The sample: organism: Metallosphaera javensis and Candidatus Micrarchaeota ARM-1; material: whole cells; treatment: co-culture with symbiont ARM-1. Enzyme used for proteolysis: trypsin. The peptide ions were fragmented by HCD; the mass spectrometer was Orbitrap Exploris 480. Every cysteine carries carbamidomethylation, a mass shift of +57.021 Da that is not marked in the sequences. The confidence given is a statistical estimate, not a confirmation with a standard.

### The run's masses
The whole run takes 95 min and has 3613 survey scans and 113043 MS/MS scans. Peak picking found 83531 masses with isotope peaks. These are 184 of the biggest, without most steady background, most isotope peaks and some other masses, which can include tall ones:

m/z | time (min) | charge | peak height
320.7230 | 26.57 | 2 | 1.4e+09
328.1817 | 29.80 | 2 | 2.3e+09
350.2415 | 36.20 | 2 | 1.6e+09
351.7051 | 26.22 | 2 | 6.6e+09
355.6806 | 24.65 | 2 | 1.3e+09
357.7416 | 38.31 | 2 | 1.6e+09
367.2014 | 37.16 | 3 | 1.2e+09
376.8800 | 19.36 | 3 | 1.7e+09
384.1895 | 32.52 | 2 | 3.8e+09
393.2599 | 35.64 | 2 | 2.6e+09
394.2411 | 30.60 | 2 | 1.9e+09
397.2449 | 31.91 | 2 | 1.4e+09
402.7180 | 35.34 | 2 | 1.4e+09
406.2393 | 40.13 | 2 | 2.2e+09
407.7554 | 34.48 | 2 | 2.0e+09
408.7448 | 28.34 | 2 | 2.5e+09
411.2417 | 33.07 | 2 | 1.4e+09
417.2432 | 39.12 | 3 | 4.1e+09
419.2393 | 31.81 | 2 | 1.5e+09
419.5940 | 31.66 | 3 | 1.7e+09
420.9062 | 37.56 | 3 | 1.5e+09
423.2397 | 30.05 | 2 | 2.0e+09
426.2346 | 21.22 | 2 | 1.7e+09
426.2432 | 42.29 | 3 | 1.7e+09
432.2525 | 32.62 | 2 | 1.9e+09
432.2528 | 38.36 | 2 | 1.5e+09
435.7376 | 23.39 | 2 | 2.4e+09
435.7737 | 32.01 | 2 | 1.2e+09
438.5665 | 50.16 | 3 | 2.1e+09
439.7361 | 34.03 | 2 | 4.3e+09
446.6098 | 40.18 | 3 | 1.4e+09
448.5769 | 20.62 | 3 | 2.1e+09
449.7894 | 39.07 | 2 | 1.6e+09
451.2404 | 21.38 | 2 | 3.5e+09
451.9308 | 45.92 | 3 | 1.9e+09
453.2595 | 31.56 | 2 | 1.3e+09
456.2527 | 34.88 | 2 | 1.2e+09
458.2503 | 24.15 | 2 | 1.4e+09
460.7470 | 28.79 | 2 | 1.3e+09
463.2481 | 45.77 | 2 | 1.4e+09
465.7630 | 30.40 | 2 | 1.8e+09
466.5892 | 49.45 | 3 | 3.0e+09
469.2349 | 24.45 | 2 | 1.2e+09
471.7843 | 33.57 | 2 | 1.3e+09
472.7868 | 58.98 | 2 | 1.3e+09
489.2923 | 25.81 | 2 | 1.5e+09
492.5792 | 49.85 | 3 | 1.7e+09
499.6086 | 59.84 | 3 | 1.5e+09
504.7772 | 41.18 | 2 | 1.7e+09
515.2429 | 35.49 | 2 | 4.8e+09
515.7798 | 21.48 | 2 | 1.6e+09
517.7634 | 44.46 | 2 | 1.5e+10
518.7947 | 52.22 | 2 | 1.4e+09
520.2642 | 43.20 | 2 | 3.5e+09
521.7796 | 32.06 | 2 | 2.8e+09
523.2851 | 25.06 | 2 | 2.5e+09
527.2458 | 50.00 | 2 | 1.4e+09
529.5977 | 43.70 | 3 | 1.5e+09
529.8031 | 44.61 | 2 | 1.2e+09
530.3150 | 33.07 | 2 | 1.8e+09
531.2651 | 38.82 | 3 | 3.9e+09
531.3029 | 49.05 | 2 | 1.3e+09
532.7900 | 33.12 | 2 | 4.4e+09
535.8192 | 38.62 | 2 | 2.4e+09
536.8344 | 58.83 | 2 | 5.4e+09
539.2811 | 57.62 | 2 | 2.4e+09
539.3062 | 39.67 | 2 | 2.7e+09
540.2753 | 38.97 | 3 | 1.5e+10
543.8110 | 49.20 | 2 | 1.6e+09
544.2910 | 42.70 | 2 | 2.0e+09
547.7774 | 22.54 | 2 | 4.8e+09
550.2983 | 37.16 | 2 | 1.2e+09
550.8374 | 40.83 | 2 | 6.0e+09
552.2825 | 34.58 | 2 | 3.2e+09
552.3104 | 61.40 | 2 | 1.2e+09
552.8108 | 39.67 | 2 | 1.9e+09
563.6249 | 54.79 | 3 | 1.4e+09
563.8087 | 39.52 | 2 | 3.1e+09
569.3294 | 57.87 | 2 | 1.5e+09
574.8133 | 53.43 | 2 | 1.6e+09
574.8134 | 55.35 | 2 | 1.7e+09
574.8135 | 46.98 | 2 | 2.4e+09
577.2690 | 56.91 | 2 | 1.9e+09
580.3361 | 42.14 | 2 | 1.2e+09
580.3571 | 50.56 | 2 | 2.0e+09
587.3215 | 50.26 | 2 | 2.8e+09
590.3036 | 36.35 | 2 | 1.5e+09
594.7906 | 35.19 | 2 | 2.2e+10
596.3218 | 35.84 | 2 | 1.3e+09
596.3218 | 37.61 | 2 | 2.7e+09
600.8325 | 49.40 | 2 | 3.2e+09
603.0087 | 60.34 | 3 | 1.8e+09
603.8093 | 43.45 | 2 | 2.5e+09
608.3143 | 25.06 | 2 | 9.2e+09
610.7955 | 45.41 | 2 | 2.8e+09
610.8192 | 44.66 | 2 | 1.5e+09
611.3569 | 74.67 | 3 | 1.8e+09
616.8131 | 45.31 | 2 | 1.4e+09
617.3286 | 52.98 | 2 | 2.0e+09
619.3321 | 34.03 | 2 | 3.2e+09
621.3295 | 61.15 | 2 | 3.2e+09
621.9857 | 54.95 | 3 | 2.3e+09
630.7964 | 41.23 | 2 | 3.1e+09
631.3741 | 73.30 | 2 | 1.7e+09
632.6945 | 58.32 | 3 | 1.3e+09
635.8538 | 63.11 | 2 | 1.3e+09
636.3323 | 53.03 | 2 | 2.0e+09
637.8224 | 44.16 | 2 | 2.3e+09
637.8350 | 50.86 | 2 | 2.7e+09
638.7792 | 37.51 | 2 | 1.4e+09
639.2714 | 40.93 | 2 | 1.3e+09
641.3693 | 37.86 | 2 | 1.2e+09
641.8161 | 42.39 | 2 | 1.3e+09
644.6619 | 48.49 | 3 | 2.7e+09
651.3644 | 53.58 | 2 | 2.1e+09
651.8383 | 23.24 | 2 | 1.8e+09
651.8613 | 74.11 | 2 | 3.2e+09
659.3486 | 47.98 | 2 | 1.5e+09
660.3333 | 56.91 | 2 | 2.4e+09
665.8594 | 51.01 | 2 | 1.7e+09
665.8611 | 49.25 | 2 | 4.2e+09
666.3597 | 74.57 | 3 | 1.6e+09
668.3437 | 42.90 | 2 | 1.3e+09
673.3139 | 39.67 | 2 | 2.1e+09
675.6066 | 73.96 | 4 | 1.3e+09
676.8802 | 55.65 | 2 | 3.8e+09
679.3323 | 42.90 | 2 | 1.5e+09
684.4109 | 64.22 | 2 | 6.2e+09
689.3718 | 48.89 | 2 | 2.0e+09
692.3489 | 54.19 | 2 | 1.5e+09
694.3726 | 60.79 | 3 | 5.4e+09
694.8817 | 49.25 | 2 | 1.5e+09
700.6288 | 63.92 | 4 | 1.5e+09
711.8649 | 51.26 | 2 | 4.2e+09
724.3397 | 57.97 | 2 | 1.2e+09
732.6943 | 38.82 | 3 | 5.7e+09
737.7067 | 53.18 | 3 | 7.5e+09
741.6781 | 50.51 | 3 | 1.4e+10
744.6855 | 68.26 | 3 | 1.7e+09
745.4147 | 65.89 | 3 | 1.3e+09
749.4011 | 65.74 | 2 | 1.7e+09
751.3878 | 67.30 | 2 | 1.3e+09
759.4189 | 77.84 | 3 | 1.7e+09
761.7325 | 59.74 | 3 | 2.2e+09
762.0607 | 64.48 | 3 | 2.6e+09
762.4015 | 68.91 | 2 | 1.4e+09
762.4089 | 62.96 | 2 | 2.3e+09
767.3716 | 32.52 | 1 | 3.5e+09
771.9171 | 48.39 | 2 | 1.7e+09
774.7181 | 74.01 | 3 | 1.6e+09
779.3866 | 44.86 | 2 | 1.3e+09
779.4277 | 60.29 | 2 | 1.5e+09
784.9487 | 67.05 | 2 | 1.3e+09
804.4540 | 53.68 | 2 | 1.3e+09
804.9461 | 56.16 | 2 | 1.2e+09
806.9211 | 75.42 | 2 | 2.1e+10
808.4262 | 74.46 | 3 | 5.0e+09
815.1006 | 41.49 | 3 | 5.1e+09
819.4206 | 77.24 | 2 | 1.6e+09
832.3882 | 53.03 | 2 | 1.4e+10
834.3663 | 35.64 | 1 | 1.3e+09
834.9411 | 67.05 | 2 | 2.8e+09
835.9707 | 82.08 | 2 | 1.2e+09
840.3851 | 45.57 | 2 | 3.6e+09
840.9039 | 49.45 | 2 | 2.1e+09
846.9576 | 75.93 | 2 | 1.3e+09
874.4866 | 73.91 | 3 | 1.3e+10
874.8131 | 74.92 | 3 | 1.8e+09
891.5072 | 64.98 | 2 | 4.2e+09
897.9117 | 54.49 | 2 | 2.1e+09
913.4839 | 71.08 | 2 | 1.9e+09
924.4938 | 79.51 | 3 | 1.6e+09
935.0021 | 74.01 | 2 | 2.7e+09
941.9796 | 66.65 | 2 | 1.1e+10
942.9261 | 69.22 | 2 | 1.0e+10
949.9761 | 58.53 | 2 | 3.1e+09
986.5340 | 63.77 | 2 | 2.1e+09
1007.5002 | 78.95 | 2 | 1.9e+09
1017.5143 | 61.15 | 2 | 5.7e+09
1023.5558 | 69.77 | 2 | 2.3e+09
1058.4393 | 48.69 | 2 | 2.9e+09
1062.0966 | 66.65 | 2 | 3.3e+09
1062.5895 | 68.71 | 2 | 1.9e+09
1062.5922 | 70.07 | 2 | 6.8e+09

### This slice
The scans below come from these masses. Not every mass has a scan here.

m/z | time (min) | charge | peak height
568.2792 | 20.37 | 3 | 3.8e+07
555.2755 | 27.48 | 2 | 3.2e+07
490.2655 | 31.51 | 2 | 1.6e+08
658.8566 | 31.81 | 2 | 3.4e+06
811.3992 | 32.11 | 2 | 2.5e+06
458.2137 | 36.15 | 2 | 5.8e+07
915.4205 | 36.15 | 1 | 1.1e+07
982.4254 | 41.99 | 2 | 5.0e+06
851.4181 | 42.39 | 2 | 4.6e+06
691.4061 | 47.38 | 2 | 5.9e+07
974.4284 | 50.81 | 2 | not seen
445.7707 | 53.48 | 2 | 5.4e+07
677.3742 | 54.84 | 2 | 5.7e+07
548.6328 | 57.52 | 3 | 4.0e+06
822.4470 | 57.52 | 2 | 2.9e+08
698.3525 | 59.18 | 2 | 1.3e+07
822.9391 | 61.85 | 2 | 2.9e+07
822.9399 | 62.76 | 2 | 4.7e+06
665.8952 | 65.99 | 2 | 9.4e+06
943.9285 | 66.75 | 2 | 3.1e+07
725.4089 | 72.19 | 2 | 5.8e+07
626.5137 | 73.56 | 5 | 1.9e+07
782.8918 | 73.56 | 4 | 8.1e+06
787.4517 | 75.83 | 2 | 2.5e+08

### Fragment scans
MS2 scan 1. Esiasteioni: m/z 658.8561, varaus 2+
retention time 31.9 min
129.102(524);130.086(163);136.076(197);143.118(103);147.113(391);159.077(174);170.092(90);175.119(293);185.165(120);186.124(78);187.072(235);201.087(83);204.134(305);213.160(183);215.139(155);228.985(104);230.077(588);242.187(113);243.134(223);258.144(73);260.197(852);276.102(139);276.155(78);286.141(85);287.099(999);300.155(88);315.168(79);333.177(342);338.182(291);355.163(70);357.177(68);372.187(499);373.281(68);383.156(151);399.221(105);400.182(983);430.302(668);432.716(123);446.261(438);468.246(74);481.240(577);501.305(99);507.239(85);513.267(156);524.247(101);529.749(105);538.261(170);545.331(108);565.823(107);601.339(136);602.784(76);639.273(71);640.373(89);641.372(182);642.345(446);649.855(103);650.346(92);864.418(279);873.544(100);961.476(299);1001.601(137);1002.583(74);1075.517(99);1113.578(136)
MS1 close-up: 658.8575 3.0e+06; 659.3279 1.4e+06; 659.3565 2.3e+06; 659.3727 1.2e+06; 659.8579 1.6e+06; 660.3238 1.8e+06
Interpreted peaks: 129.102 = y1-18, 130.086 = y1-17, 147.113 = y1, 159.077 = a2, 186.124 = y2-18, 187.072 = b2, 204.134 = y2, 315.168 = y3-18, 333.177 = y3, 501.305 = y10^2, 565.823 = y11^2, 601.339 = y12^2, 649.855 = precursor-18^2, 650.346 = precursor-17^2, 873.544 = y8, 1001.601 = y10, 1113.578 = b11
Match: DAEGALK(+14.02)LTAEGK
Match confidence: moderate

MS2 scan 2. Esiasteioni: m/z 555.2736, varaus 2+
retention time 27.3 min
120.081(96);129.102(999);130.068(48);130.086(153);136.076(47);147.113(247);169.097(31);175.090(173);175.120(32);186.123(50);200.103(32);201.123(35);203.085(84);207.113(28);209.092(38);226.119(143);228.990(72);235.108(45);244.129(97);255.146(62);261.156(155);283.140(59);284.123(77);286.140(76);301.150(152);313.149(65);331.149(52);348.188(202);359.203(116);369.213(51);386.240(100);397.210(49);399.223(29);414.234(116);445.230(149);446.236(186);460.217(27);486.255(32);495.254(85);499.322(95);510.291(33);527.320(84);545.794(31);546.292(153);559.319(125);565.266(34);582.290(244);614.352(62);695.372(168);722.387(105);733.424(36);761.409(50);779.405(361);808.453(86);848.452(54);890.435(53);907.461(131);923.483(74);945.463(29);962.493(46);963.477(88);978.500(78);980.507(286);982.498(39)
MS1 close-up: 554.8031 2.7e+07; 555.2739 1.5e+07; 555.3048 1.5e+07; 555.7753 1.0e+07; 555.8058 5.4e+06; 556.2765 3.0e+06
Interpreted peaks: 136.076 = immonium Y, 175.090 = a2, 175.120 = y1, 203.085 = b2, 331.149 = b3, 359.203 = y3, 445.230 = y8-18^2, 446.236 = y4, 559.319 = y5, 722.387 = y6, 779.405 = y7, 890.435 = y8-17, 907.461 = y8, 978.500 = y9
Match: MAQGYLSPSR
Match confidence: very high

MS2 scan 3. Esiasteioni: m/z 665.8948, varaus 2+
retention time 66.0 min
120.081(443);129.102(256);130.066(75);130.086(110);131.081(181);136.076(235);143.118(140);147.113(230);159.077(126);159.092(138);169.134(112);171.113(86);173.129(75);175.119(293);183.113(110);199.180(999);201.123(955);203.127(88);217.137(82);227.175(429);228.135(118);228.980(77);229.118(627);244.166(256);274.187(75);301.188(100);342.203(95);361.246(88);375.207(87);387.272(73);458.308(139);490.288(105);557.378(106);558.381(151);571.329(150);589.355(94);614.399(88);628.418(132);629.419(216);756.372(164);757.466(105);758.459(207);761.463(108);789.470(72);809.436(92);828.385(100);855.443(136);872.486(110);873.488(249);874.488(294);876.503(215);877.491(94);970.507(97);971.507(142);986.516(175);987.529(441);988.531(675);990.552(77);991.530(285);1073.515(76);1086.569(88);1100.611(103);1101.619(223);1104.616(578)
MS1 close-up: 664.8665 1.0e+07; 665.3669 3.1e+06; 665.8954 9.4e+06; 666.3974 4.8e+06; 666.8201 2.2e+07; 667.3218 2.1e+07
Interpreted peaks: 129.102 = y1-18, 130.086 = y1-17, 147.113 = y1, 199.180 = a2, 227.175 = b2, 342.203 = internal ILD, 361.246 = y3, 490.288 = y4, 589.355 = y5, 789.470 = y7, 876.503 = y8, 991.530 = y9, 1104.616 = y10
Match: LILDSSLVETLK
Match confidence: very high

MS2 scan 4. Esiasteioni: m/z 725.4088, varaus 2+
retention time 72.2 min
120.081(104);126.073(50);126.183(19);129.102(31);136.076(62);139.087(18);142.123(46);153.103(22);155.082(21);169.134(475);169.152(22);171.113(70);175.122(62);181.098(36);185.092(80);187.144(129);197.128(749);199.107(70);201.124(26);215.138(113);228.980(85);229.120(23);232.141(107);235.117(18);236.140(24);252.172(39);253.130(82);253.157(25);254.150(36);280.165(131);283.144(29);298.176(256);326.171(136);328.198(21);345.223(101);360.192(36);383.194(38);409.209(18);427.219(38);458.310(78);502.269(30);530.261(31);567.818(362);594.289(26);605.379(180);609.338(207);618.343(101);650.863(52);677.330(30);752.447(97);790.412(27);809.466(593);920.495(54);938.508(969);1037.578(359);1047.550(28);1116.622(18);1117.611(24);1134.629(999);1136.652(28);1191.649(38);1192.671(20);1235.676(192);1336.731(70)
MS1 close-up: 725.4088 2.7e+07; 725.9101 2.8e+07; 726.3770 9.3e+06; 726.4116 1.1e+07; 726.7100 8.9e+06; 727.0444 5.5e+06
Interpreted peaks: 120.081 = immonium F, 171.113 = internal IG, 175.122 = y1, 181.098 = internal TP-18, 187.144 = a2, 197.128 = b2-18, 199.107 = internal TP, 201.124 = internal VE-28, 215.138 = b2, 229.120 = internal VE, 232.141 = y2, 298.176 = b3-18, 326.171 = internal PVE, 328.198 = y3-17, 345.223 = y3, 383.194 = internal PVEG, 427.219 = internal TPVE, 458.310 = y4, 530.261 = internal PVEGF, 567.818 = y10^2, 605.379 = y5, 609.338 = y11-18^2, 618.343 = y11^2, 677.330 = internal PVEGFF, 752.447 = y6, 809.466 = y7, 920.495 = y8-18, 938.508 = y8, 1037.578 = y9, 1116.622 = y10-18, 1117.611 = y10-17, 1134.629 = y10, 1235.676 = y11, 1336.731 = y12
Match: ITTPVEGFFIIGR
Match confidence: very high

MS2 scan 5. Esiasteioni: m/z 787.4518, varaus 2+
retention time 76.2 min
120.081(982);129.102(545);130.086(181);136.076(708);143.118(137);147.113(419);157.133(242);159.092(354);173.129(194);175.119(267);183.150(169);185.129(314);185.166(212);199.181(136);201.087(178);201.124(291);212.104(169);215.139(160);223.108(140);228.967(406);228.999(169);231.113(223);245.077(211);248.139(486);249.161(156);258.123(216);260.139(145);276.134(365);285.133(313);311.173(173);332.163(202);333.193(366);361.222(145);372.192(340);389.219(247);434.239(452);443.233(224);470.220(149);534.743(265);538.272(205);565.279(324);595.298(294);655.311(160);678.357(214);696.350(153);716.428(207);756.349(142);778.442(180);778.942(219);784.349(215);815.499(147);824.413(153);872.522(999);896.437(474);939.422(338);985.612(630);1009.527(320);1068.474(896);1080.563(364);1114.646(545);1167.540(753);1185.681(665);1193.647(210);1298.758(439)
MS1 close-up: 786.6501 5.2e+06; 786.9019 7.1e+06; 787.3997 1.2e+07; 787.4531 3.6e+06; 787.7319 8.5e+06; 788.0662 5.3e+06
Interpreted peaks: 120.081 = immonium F, 175.119 = y1, 248.139 = a2, 258.123 = b2-18, 276.134 = b2, 361.222 = y3, 372.192 = b3-17, 389.219 = b3, 443.233 = b4-17, 716.428 = y6, 778.442 = precursor-18^2, 778.942 = precursor-17^2, 815.499 = y7, 872.522 = y8, 985.612 = y9, 1114.646 = y10, 1185.681 = y11, 1298.758 = y12
Match: QFLAELGVELISVR
Match confidence: very high
Probably co-isolated: FHPNVTQDEVIALSMIMTWK/3 at m/z 787.40, with 147.113 = y1, 285.133 = b2, 333.193 = y2, 434.239 = y3, 565.279 = y4, 595.298 = b5, 696.350 = b6, 896.437 = y7, 1009.527 = y8, 1068.474 = b9, 1080.563 = y9, 1167.540 = b10, 1193.647 = y10

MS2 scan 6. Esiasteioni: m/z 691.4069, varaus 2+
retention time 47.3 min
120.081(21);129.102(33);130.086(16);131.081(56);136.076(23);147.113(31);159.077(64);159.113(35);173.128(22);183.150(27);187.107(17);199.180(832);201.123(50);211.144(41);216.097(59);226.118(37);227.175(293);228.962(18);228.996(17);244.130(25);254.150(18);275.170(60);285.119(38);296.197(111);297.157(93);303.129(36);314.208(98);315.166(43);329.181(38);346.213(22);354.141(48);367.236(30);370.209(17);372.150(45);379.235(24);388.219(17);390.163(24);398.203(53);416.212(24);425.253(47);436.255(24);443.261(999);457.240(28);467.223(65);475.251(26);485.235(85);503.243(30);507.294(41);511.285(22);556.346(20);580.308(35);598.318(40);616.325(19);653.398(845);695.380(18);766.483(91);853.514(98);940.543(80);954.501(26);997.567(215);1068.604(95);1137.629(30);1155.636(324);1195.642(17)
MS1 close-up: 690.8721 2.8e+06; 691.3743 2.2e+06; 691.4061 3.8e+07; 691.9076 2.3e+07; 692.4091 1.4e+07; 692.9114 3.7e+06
Interpreted peaks: 129.102 = y1-18, 130.086 = y1-17, 131.081 = internal SA-28, 147.113 = y1, 159.077 = internal SA, 183.150 = internal IP-28, 199.180 = a2, 201.123 = y2-17, 211.144 = internal IP, 216.097 = internal SAG, 226.118 = internal PAG, 227.175 = b2, 275.170 = y3, 296.197 = b3-18, 297.157 = internal PAGA, 303.129 = internal SAGS, 314.208 = b3, 329.181 = y4-17, 346.213 = y4, 367.236 = b4-18, 379.235 = internal PIPA, 436.255 = internal PIPAG, 443.261 = y5, 507.294 = internal PIPAGA, 511.285 = b6-18, 556.346 = y6, 598.318 = b7-18, 616.325 = b7, 653.398 = y7, 766.483 = y8, 853.514 = y9, 940.543 = y10, 997.567 = y11, 1068.604 = y12, 1137.629 = y13-18, 1155.636 = y13
Match: LISAGSSIPIPAGAK
Match confidence: very high

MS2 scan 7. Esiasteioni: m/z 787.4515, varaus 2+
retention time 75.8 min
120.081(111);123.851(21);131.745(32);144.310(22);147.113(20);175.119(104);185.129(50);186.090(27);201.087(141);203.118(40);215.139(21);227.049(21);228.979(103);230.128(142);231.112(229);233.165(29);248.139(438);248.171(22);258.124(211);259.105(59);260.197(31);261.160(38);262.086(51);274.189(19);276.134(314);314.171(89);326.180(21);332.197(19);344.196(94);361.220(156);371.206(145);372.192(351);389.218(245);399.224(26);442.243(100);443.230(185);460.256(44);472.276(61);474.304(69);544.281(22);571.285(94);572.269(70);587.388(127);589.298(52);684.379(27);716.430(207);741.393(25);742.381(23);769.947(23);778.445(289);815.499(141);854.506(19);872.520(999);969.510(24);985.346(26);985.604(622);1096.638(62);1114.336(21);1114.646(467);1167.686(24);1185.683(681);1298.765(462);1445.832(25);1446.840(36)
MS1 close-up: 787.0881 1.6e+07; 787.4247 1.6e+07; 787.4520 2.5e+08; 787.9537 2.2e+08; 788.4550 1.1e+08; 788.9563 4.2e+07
Same precursor as scan 5 and at about the same time. Shared peaks include scan 5's y3, y6, y7, y8, y9, y10, y11 and y12.
Interpreted peaks: 120.081 = immonium F, 175.119 = y1, 185.129 = internal LA, 201.087 = internal AE, 233.165 = internal FL-28, 248.139 = a2, 258.124 = b2-18, 259.105 = b2-17, 261.160 = internal FL, 274.189 = y2, 276.134 = b2, 314.171 = internal LAE, 332.197 = internal FLA, 344.196 = y3-17, 361.220 = y3, 371.206 = b3-18, 372.192 = b3-17, 389.218 = b3, 399.224 = internal ELGV, 442.243 = b4-18, 443.230 = b4-17, 460.256 = b4, 474.304 = y4, 571.285 = b5-18, 572.269 = b5-17, 587.388 = y5, 589.298 = b5, 716.430 = y6, 741.393 = b7-18, 742.381 = b7-17, 778.445 = precursor-18^2, 815.499 = y7, 854.506 = y8-18, 872.520 = y8, 969.510 = b9-18, 985.604 = y9, 1096.638 = y10-18, 1114.646 = y10, 1185.683 = y11, 1298.765 = y12, 1445.832 = y13, 1446.840 = y13+i
Match: QFLAELGVELISVR
Match confidence: very high

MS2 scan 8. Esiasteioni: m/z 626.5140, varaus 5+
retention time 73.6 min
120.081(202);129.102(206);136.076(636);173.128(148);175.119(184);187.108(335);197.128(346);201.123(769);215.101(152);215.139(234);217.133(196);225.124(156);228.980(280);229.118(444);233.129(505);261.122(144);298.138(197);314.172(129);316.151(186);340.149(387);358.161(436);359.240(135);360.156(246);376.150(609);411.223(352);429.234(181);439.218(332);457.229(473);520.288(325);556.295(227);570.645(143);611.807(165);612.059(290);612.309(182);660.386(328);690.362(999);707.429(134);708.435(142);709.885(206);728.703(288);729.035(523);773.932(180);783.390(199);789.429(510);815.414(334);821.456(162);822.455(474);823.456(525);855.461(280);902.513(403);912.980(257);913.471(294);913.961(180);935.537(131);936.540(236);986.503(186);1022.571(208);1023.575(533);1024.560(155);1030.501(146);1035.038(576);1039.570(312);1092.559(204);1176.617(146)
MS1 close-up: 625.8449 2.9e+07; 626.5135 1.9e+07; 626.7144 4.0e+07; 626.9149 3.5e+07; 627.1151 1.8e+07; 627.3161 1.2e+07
Interpreted peaks: -
Match: not identified

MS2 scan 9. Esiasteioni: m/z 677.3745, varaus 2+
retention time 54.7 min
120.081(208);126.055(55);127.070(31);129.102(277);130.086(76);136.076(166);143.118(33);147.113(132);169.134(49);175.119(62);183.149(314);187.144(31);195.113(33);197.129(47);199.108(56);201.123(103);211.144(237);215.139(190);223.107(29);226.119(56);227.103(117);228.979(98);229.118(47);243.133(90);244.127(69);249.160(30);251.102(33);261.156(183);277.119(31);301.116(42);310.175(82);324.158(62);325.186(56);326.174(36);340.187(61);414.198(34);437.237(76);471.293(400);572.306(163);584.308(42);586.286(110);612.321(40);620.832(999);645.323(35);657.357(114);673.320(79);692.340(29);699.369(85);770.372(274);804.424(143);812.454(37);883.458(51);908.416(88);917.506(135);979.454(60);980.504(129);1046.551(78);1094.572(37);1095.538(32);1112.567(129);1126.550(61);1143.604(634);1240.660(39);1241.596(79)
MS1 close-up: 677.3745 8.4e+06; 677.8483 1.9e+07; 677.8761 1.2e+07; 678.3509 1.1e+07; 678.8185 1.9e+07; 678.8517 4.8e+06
Interpreted peaks: 120.081 = immonium F, 129.102 = y1-18, 130.086 = y1-17, 147.113 = y1, 183.149 = a2, 195.113 = internal PP, 199.108 = internal PE-28, 211.144 = b2, 215.139 = internal EL-28, 227.103 = internal PE, 243.133 = internal EL, 244.127 = y2-17, 261.156 = y2, 324.158 = internal PPE, 325.186 = internal PLN, 340.187 = internal PEL, 437.237 = b4, 471.293 = y4, 572.306 = y10^2, 584.308 = internal PPELF, 612.321 = y11-17^2, 620.832 = y11^2, 657.357 = y6, 673.320 = internal PELFGE, 804.424 = y7, 883.458 = b8, 917.506 = y8, 980.504 = b9, 1046.551 = y9, 1143.604 = y10, 1240.660 = y11
Match: IPPELFGEPLNK
Match confidence: very high

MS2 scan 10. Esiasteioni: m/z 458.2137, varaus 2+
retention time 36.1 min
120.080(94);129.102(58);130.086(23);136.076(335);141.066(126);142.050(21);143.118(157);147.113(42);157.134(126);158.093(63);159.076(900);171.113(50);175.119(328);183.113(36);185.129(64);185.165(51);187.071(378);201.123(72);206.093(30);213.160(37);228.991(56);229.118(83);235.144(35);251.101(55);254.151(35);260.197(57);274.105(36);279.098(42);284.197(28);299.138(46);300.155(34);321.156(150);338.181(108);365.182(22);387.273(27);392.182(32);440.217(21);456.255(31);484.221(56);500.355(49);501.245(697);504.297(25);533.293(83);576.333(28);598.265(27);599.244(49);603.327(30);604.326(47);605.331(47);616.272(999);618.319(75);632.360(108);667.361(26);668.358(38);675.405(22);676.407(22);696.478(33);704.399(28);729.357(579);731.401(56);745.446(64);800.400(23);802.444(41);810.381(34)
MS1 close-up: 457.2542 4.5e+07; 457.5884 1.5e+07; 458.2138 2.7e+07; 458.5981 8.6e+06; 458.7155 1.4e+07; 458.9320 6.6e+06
Interpreted peaks: 136.076 = immonium Y, 157.134 = internal AL-28, 158.093 = y1-17, 159.076 = a2, 175.119 = y1, 185.129 = internal AL, 187.071 = b2, 201.123 = internal LD-28, 229.118 = internal LD, 251.101 = internal DY-28, 279.098 = internal DY, 300.155 = b3, 321.156 = y2-17, 338.181 = y2, 365.182 = y5^2, 392.182 = internal LDY, 484.221 = y3-17, 501.245 = y3, 598.265 = y4-18, 599.244 = y4-17, 616.272 = y4, 729.357 = y5, 800.400 = y6
Match: DALDYYR
Match confidence: very high

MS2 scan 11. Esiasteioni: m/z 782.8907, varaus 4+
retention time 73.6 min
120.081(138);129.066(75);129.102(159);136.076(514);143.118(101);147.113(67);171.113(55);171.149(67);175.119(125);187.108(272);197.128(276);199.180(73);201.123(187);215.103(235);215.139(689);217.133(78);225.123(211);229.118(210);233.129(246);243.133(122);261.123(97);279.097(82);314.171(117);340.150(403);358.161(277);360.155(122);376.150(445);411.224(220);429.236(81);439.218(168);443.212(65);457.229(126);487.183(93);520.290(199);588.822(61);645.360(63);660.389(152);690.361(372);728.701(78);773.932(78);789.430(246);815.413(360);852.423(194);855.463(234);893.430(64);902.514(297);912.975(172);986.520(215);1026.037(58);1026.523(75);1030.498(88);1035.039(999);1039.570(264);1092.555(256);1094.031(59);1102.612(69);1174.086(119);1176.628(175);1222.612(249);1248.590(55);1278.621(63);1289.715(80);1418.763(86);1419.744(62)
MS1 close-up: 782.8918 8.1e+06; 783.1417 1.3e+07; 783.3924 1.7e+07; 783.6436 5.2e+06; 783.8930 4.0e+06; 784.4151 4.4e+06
Interpreted peaks: -
Match: not identified

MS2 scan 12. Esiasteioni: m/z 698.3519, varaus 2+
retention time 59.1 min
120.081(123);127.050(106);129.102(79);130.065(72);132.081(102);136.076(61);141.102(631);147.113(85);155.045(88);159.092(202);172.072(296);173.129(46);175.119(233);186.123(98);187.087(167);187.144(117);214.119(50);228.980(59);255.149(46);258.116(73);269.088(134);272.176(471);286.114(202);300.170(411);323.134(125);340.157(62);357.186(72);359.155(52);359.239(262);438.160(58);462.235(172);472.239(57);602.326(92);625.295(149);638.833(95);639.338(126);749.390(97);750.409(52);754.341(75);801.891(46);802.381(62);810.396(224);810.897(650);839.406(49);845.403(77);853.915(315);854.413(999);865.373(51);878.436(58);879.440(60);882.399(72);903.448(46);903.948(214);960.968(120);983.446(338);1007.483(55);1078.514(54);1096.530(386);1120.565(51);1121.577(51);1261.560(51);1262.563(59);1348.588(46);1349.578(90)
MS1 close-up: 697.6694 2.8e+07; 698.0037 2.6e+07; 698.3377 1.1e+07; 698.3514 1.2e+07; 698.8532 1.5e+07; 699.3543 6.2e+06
Interpreted peaks: 129.102 = y1-18, 136.076 = immonium Y, 147.113 = y1, 159.092 = immonium W, 272.176 = a2, 300.170 = b2, 359.155 = internal TQE, 462.235 = y3, 472.239 = internal LTQE, 625.295 = y4, 754.341 = y5, 865.373 = y6-17, 882.399 = y6, 983.446 = y7, 1078.514 = y8-18, 1096.530 = y8
Match: LWLTQEYWEK
Match confidence: very high

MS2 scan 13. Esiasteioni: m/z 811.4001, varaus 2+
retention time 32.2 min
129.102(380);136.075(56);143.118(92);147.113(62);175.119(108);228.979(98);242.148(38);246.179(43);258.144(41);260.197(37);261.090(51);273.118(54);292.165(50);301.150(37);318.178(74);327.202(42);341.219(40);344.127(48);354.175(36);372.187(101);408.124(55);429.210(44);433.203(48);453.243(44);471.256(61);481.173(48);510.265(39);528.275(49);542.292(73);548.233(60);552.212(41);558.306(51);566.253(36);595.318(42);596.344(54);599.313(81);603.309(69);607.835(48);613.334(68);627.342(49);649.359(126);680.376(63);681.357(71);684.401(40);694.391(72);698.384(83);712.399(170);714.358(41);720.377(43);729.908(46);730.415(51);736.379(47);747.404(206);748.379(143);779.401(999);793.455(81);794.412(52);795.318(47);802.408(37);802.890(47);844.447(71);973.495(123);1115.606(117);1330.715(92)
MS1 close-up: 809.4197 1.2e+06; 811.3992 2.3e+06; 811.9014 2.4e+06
Interpreted peaks: 175.119 = y1, 261.090 = b2, 344.127 = b3-64, 408.124 = b3, 528.275 = y4-18, 558.306 = y9^2, 603.309 = y5, 607.835 = y10^2, 649.359 = y11-64^2, 681.357 = y11^2, 698.384 = y6-18, 779.401 = precursor-64^2, 802.890 = precursor-17^2, 844.447 = y7, 973.495 = y8, 1115.606 = y9
Match: MEM(+15.99)VK(+14.02)EQIGELER
Match confidence: high

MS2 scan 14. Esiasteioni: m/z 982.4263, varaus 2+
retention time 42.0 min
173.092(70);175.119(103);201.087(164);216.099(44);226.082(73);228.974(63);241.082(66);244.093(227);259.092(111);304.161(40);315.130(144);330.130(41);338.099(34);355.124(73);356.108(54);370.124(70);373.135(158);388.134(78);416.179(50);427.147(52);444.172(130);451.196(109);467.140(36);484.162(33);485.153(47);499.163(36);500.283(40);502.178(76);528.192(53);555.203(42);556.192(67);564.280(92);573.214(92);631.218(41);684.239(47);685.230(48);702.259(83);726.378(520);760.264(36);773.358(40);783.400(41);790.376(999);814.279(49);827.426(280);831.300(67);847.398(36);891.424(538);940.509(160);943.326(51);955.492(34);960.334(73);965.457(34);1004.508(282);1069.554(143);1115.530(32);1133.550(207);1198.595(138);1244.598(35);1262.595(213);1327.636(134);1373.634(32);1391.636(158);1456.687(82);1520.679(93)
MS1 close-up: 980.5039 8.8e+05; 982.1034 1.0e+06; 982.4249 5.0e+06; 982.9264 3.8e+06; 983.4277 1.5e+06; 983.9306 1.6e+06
Interpreted peaks: 173.092 = a2, 175.119 = y1, 201.087 = b2, 216.099 = internal EN-28, 226.082 = internal EN-18, 241.082 = internal EE-18, 244.093 = internal EN, 259.092 = internal EE, 304.161 = y2, 315.130 = b3, 355.124 = internal ENE-18, 370.124 = internal EEE-18, 373.135 = internal ENE, 388.134 = internal EEE, 416.179 = a4, 427.147 = b4-17, 444.172 = b4, 451.196 = y3, 500.283 = y4-64, 502.178 = internal ENEE, 555.203 = b5-18, 556.192 = b5-17, 564.280 = y4, 573.214 = b5, 685.230 = b6-17, 702.259 = b6, 726.378 = y6-64, 790.376 = y6, 814.279 = b7-17, 827.426 = y7-64, 831.300 = b7, 891.424 = y7, 940.509 = y8-64, 960.334 = b8, 1004.508 = y8, 1069.554 = y9-64, 1115.530 = y9-18, 1133.550 = y9, 1198.595 = y10-64, 1262.595 = y10, 1327.636 = y11-64, 1373.634 = y11-18, 1391.636 = y11, 1456.687 = y12-64, 1520.679 = y12
Match: AENEEEEELTPELM(+15.99)ER
Match confidence: very high

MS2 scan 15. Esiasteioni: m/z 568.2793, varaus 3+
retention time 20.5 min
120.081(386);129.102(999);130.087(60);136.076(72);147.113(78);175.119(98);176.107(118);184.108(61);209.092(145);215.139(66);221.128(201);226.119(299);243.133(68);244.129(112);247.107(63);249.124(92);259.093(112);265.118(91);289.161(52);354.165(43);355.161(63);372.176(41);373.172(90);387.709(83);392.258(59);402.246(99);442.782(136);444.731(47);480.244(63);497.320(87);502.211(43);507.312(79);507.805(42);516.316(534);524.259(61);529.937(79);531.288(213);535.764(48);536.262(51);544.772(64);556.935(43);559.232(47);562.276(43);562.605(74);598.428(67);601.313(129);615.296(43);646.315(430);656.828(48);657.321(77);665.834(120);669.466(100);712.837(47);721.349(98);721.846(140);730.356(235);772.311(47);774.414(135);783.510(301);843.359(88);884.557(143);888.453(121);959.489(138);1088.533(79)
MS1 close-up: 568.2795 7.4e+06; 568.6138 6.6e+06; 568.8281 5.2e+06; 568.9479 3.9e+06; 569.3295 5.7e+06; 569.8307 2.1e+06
Interpreted peaks: 175.119 = y1, 215.139 = a2, 243.133 = b2, 354.165 = b3-18, 372.176 = b3, 444.731 = y7^2, 480.244 = y8^2, 535.764 = y9-18^2, 536.262 = y9-17^2, 544.772 = y9^2, 562.276 = precursor-17^3, 601.313 = y10^2, 656.828 = y11-18^2, 657.321 = y11-17^2, 665.834 = y11^2, 721.349 = y12-18^2, 721.846 = y12-17^2, 730.356 = y12^2, 888.453 = y7, 959.489 = y8, 1088.533 = y9
Match: EIEELEAQSQELQR via the M+1 peak
Match confidence: high

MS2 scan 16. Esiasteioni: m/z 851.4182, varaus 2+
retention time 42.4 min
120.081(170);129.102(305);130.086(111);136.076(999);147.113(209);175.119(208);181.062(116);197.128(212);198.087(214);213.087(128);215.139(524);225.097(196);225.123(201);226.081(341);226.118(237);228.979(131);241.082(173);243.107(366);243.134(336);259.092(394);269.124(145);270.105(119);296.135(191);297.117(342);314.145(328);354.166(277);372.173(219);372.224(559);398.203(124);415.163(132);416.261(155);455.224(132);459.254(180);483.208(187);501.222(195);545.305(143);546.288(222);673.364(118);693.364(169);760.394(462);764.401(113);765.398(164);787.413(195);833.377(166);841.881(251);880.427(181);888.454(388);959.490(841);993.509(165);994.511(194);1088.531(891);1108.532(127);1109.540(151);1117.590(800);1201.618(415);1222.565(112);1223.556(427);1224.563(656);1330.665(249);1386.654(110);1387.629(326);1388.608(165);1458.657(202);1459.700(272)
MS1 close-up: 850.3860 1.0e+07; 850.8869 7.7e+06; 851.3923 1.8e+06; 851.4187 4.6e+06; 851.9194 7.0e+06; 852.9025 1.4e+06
Interpreted peaks: 175.119 = y1, 215.139 = a2, 225.123 = b2-18, 243.134 = b2, 354.166 = b3-18, 372.173 = b3, 416.261 = y3, 483.208 = b4-18, 501.222 = b4, 545.305 = y4, 673.364 = y5, 760.394 = y6, 888.454 = y7, 959.490 = y8, 1088.531 = y9, 1201.618 = y10, 1330.665 = y11, 1459.700 = y12
Match: EIEELEAQSQELQR
Match confidence: very high

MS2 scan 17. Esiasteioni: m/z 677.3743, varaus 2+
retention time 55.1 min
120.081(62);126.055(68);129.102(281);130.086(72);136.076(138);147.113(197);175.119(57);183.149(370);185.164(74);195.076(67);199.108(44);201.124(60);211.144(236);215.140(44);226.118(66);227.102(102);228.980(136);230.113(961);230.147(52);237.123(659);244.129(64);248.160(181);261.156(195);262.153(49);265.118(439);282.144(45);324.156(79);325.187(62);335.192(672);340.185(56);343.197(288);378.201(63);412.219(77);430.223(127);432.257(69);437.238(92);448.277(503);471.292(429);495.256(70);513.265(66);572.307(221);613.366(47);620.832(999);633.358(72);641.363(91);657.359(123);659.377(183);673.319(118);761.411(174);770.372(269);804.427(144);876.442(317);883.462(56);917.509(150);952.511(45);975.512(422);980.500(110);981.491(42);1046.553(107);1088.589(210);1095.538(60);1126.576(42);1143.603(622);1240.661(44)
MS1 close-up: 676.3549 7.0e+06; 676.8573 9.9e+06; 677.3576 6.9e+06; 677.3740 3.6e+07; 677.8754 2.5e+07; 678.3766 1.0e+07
The same precursor as scan 9 and at about the same time. Recurring here: scan 9's y6, y7, y8, y9, y10, y10^2, y11 and y11^2.
Interpreted peaks: 120.081 = immonium F, 129.102 = y1-18, 130.086 = y1-17, 147.113 = y1, 183.149 = a2, 211.144 = b2, 244.129 = y2-17, 261.156 = y2, 324.156 = internal PPE, 325.187 = internal PLN, 340.185 = internal PEL, 437.238 = b4, 471.292 = y4, 572.307 = y10^2, 620.832 = y11^2, 657.359 = y6, 673.319 = internal PELFGE, 804.427 = y7, 883.462 = b8, 917.509 = y8, 952.511 = a9, 980.500 = b9, 1046.553 = y9, 1126.576 = y10-17, 1143.603 = y10, 1240.661 = y11
Match: IPPELFGEPLNK
Match confidence: very high

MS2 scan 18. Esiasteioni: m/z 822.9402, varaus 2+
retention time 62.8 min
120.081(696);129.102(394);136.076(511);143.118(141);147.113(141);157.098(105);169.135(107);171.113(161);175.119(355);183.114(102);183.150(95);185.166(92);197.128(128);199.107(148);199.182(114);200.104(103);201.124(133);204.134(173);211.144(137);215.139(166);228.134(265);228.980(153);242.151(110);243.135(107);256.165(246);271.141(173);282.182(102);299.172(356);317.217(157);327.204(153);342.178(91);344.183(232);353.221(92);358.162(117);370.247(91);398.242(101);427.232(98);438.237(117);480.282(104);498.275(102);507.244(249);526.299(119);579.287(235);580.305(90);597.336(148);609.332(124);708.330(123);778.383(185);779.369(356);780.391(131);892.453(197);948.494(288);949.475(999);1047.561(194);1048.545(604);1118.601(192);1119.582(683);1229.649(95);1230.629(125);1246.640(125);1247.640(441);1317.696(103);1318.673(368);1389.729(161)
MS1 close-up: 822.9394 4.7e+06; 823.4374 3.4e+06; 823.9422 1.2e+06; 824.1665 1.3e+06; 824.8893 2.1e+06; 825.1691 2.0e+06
Interpreted peaks: 120.081 = immonium F, 129.102 = a2, 143.118 = internal VA-28, 157.098 = b2, 171.113 = internal VA, 175.119 = y1, 200.104 = internal AQ, 228.134 = internal GVA, 242.151 = internal VAA, 256.165 = b3, 271.141 = internal AAQ, 299.172 = internal QAV, 327.204 = b4, 342.178 = internal AAQA, 370.247 = a5, 398.242 = b5, 526.299 = b6, 579.287 = y5, 580.305 = b7-17, 597.336 = b7, 708.330 = y6, 779.369 = y7, 892.453 = y8, 949.475 = y9, 1048.545 = y10, 1119.582 = y11, 1247.640 = y12, 1318.673 = y13
Match: VGVAAQAVGIAQ(+0.98)GAFER
Match confidence: very high

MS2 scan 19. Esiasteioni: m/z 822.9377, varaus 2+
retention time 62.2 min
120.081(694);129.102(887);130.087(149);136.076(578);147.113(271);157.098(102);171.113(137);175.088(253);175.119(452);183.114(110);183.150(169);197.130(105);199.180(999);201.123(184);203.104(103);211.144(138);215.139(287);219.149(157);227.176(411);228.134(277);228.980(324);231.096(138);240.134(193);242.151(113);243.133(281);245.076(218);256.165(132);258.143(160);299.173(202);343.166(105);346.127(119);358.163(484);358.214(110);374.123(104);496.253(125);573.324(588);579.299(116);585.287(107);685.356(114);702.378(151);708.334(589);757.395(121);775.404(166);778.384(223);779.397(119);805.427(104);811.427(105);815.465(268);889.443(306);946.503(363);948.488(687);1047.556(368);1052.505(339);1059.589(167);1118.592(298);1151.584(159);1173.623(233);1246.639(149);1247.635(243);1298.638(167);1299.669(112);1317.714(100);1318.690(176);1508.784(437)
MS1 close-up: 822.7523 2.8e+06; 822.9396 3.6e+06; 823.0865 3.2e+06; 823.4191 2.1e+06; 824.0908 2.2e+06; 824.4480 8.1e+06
Same precursor as scan 18. A modification may sit on another residue here, which would move the fragments between the two sites. The peaks in common include that scan's b2, b3, y1 and y12.
Interpreted peaks: 120.081 = immonium F, 129.102 = a2, 157.098 = b2, 175.119 = y1, 228.134 = internal GVA, 242.151 = internal VAA, 256.165 = b3, 299.173 = internal GVAA, 778.384 = y7, 948.488 = y9, 1047.556 = y10, 1118.592 = y11, 1247.635 = y12
Match: VGVAAQ(+0.98)AVGIAQGAFER
Match confidence: very high

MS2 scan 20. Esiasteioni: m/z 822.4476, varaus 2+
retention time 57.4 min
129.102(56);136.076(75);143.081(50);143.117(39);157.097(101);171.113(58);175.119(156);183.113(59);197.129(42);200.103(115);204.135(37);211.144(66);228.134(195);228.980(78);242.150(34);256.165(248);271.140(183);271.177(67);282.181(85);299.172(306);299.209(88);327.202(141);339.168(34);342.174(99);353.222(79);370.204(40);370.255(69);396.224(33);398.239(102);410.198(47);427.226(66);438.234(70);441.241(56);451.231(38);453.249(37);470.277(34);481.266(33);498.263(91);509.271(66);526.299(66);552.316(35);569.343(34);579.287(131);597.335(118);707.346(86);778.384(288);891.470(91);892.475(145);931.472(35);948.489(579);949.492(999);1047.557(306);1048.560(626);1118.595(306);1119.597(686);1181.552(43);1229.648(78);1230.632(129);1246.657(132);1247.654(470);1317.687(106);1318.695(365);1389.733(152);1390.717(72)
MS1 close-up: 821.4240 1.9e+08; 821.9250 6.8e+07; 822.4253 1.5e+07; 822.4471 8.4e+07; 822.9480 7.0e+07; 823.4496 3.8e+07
Compared with scan 19, the neutral mass is about 0.98 Da lighter. Shared peaks include that scan's b2, b3, y1, y7, y9, y10 and y11. Shifted by that mass: that scan's y12 to 1246.657.
Interpreted peaks: 129.102 = a2, 143.081 = internal AA, 143.117 = internal VA-28, 157.097 = b2, 171.113 = internal VA, 175.119 = y1, 200.103 = internal AQ, 228.134 = internal GVA, 242.150 = internal VAA, 256.165 = b3, 271.140 = internal AAQ, 299.172 = internal QAV, 299.209 = a4, 327.202 = b4, 342.174 = internal AAQA, 398.239 = b5, 451.231 = y3, 509.271 = b6-17, 526.299 = b6, 569.343 = a7, 579.287 = y5, 597.335 = b7, 707.346 = y6, 778.384 = y7, 891.470 = y8, 948.489 = y9, 1047.557 = y10, 1118.595 = y11, 1246.657 = y12, 1317.687 = y13
Match: VGVAAQAVGIAQGAFER
Match confidence: very high

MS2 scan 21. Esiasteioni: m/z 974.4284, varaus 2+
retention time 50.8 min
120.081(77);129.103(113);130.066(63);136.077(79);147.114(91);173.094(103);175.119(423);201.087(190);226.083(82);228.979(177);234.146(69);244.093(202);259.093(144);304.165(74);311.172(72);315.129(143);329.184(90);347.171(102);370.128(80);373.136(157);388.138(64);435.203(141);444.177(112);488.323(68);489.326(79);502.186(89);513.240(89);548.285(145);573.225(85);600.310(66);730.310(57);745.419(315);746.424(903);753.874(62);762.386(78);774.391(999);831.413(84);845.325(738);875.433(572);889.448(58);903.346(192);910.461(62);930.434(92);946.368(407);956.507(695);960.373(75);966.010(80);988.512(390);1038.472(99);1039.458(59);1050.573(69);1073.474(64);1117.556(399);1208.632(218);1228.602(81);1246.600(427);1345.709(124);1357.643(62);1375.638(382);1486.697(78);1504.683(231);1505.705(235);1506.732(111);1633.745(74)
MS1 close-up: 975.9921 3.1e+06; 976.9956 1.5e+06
Against scan 14, this peptide measures about 16.00 Da lighter. Shared peaks include scan 14's b2, b3, b4, b5, y1 and y2. Moved by the same mass: that scan's y3 to 435.203, y4 to 548.285, y6 to 774.391, y7 to 875.433, y8 to 988.512.
Interpreted peaks: 173.094 = a2, 175.119 = y1, 201.087 = b2, 226.083 = internal EN-18, 244.093 = internal EN, 259.093 = internal EE, 304.165 = y2, 315.129 = b3, 370.128 = internal EEE-18, 373.136 = internal ENE, 388.138 = internal EEE, 435.203 = y3, 444.177 = b4, 548.285 = y4, 573.225 = b5, 774.391 = y6, 875.433 = y7, 988.512 = y8, 1117.556 = y9, 1228.602 = y10-18, 1246.600 = y10, 1357.643 = y11-18, 1375.638 = y11, 1486.697 = y12-18, 1504.683 = y12, 1633.745 = y13
Match: AENEEEEELTPELMER
Match confidence: very high

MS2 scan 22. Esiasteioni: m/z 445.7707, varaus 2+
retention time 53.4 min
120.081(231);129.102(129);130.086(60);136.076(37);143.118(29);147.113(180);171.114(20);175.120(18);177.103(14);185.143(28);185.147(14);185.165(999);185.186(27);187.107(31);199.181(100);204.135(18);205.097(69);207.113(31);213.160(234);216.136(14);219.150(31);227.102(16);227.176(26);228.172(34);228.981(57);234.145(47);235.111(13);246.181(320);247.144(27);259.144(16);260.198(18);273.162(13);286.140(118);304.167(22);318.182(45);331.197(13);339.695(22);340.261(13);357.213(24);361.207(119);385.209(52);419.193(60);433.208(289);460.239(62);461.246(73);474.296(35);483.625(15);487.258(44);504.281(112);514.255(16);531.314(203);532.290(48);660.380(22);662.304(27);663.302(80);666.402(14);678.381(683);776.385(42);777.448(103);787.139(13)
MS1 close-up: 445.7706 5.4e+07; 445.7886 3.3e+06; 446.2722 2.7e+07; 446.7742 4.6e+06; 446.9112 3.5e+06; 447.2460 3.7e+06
Interpreted peaks: 120.081 = immonium F, 129.102 = y1-18, 130.086 = y1-17, 143.118 = internal GL-28, 147.113 = y1, 171.114 = internal GL, 177.103 = internal FG-28, 185.165 = a2, 205.097 = internal FG, 213.160 = b2, 219.150 = internal VF-28, 228.172 = y2-18, 246.181 = y2, 247.144 = internal VF, 286.140 = internal GLD, 304.167 = internal VFG, 318.182 = internal FGL, 339.695 = y6^2, 361.207 = y3, 385.209 = internal GLDV, 433.208 = internal FGLD, 474.296 = y4, 531.314 = y5, 678.381 = y6, 777.448 = y7
Match: LVFGLDVK
Match confidence: very high

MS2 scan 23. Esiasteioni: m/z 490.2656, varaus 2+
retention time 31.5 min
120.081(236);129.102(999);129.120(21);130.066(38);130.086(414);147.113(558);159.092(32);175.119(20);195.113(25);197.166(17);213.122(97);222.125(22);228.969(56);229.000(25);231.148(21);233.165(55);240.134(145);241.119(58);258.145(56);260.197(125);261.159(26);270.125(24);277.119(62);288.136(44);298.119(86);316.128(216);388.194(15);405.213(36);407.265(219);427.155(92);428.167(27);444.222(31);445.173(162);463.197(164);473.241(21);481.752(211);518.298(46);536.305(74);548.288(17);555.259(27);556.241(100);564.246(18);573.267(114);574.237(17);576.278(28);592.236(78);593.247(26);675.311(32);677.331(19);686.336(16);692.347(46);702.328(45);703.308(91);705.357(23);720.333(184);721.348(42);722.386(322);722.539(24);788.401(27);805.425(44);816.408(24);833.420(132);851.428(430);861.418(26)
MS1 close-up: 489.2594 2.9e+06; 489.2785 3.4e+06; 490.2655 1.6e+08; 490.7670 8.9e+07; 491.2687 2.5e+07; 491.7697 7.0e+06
Interpreted peaks: 120.081 = immonium F, 129.102 = y1-18, 130.086 = y1-17, 147.113 = y1, 159.092 = immonium W, 233.165 = internal FI-28, 240.134 = b2-18, 241.119 = b2-17, 258.145 = b2, 260.197 = y2, 261.159 = internal FI, 277.119 = internal EF, 288.136 = internal EW-28, 298.119 = internal EW-18, 316.128 = internal EW, 407.265 = y3, 444.222 = b3, 445.173 = internal EWE, 463.197 = internal WEF, 481.752 = precursor-17^2, 518.298 = y4-18, 536.305 = y4, 555.259 = b4-18, 556.241 = b4-17, 573.267 = b4, 576.278 = internal WEFI, 592.236 = internal EWEF, 702.328 = b5-18, 703.308 = b5-17, 705.357 = y5-17, 720.333 = b5, 722.386 = y5, 805.425 = a6, 833.420 = b6, 851.428 = y6
Match: KEWEFIK
Match confidence: moderate

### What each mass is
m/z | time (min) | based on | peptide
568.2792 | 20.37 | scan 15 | EIEELEAQSQELQR via the M+1 peak
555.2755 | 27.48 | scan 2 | MAQGYLSPSR
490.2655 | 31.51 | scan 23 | KEWEFIK (uncertain)
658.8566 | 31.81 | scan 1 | DAEGALK(+14.02)LTAEGK (uncertain)
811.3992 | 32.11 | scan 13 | MEM(+15.99)VK(+14.02)EQIGELER
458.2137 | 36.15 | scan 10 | DALDYYR
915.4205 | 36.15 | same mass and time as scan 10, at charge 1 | DALDYYR
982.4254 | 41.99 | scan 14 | AENEEEEELTPELM(+15.99)ER
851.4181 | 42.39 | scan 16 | EIEELEAQSQELQR
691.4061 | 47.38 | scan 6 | LISAGSSIPIPAGAK
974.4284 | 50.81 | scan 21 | AENEEEEELTPELMER
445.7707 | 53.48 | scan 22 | LVFGLDVK
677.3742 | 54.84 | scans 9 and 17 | IPPELFGEPLNK
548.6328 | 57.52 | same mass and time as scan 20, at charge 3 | VGVAAQAVGIAQGAFER
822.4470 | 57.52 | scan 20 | VGVAAQAVGIAQGAFER
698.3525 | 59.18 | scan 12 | LWLTQEYWEK
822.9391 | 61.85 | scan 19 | VGVAAQ(+0.98)AVGIAQGAFER
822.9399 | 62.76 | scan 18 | VGVAAQAVGIAQ(+0.98)GAFER
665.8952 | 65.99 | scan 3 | LILDSSLVETLK
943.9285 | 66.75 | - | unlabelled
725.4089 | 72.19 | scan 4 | ITTPVEGFFIIGR
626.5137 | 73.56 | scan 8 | unlabelled
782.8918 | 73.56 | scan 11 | unlabelled
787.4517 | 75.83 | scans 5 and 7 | QFLAELGVELISVR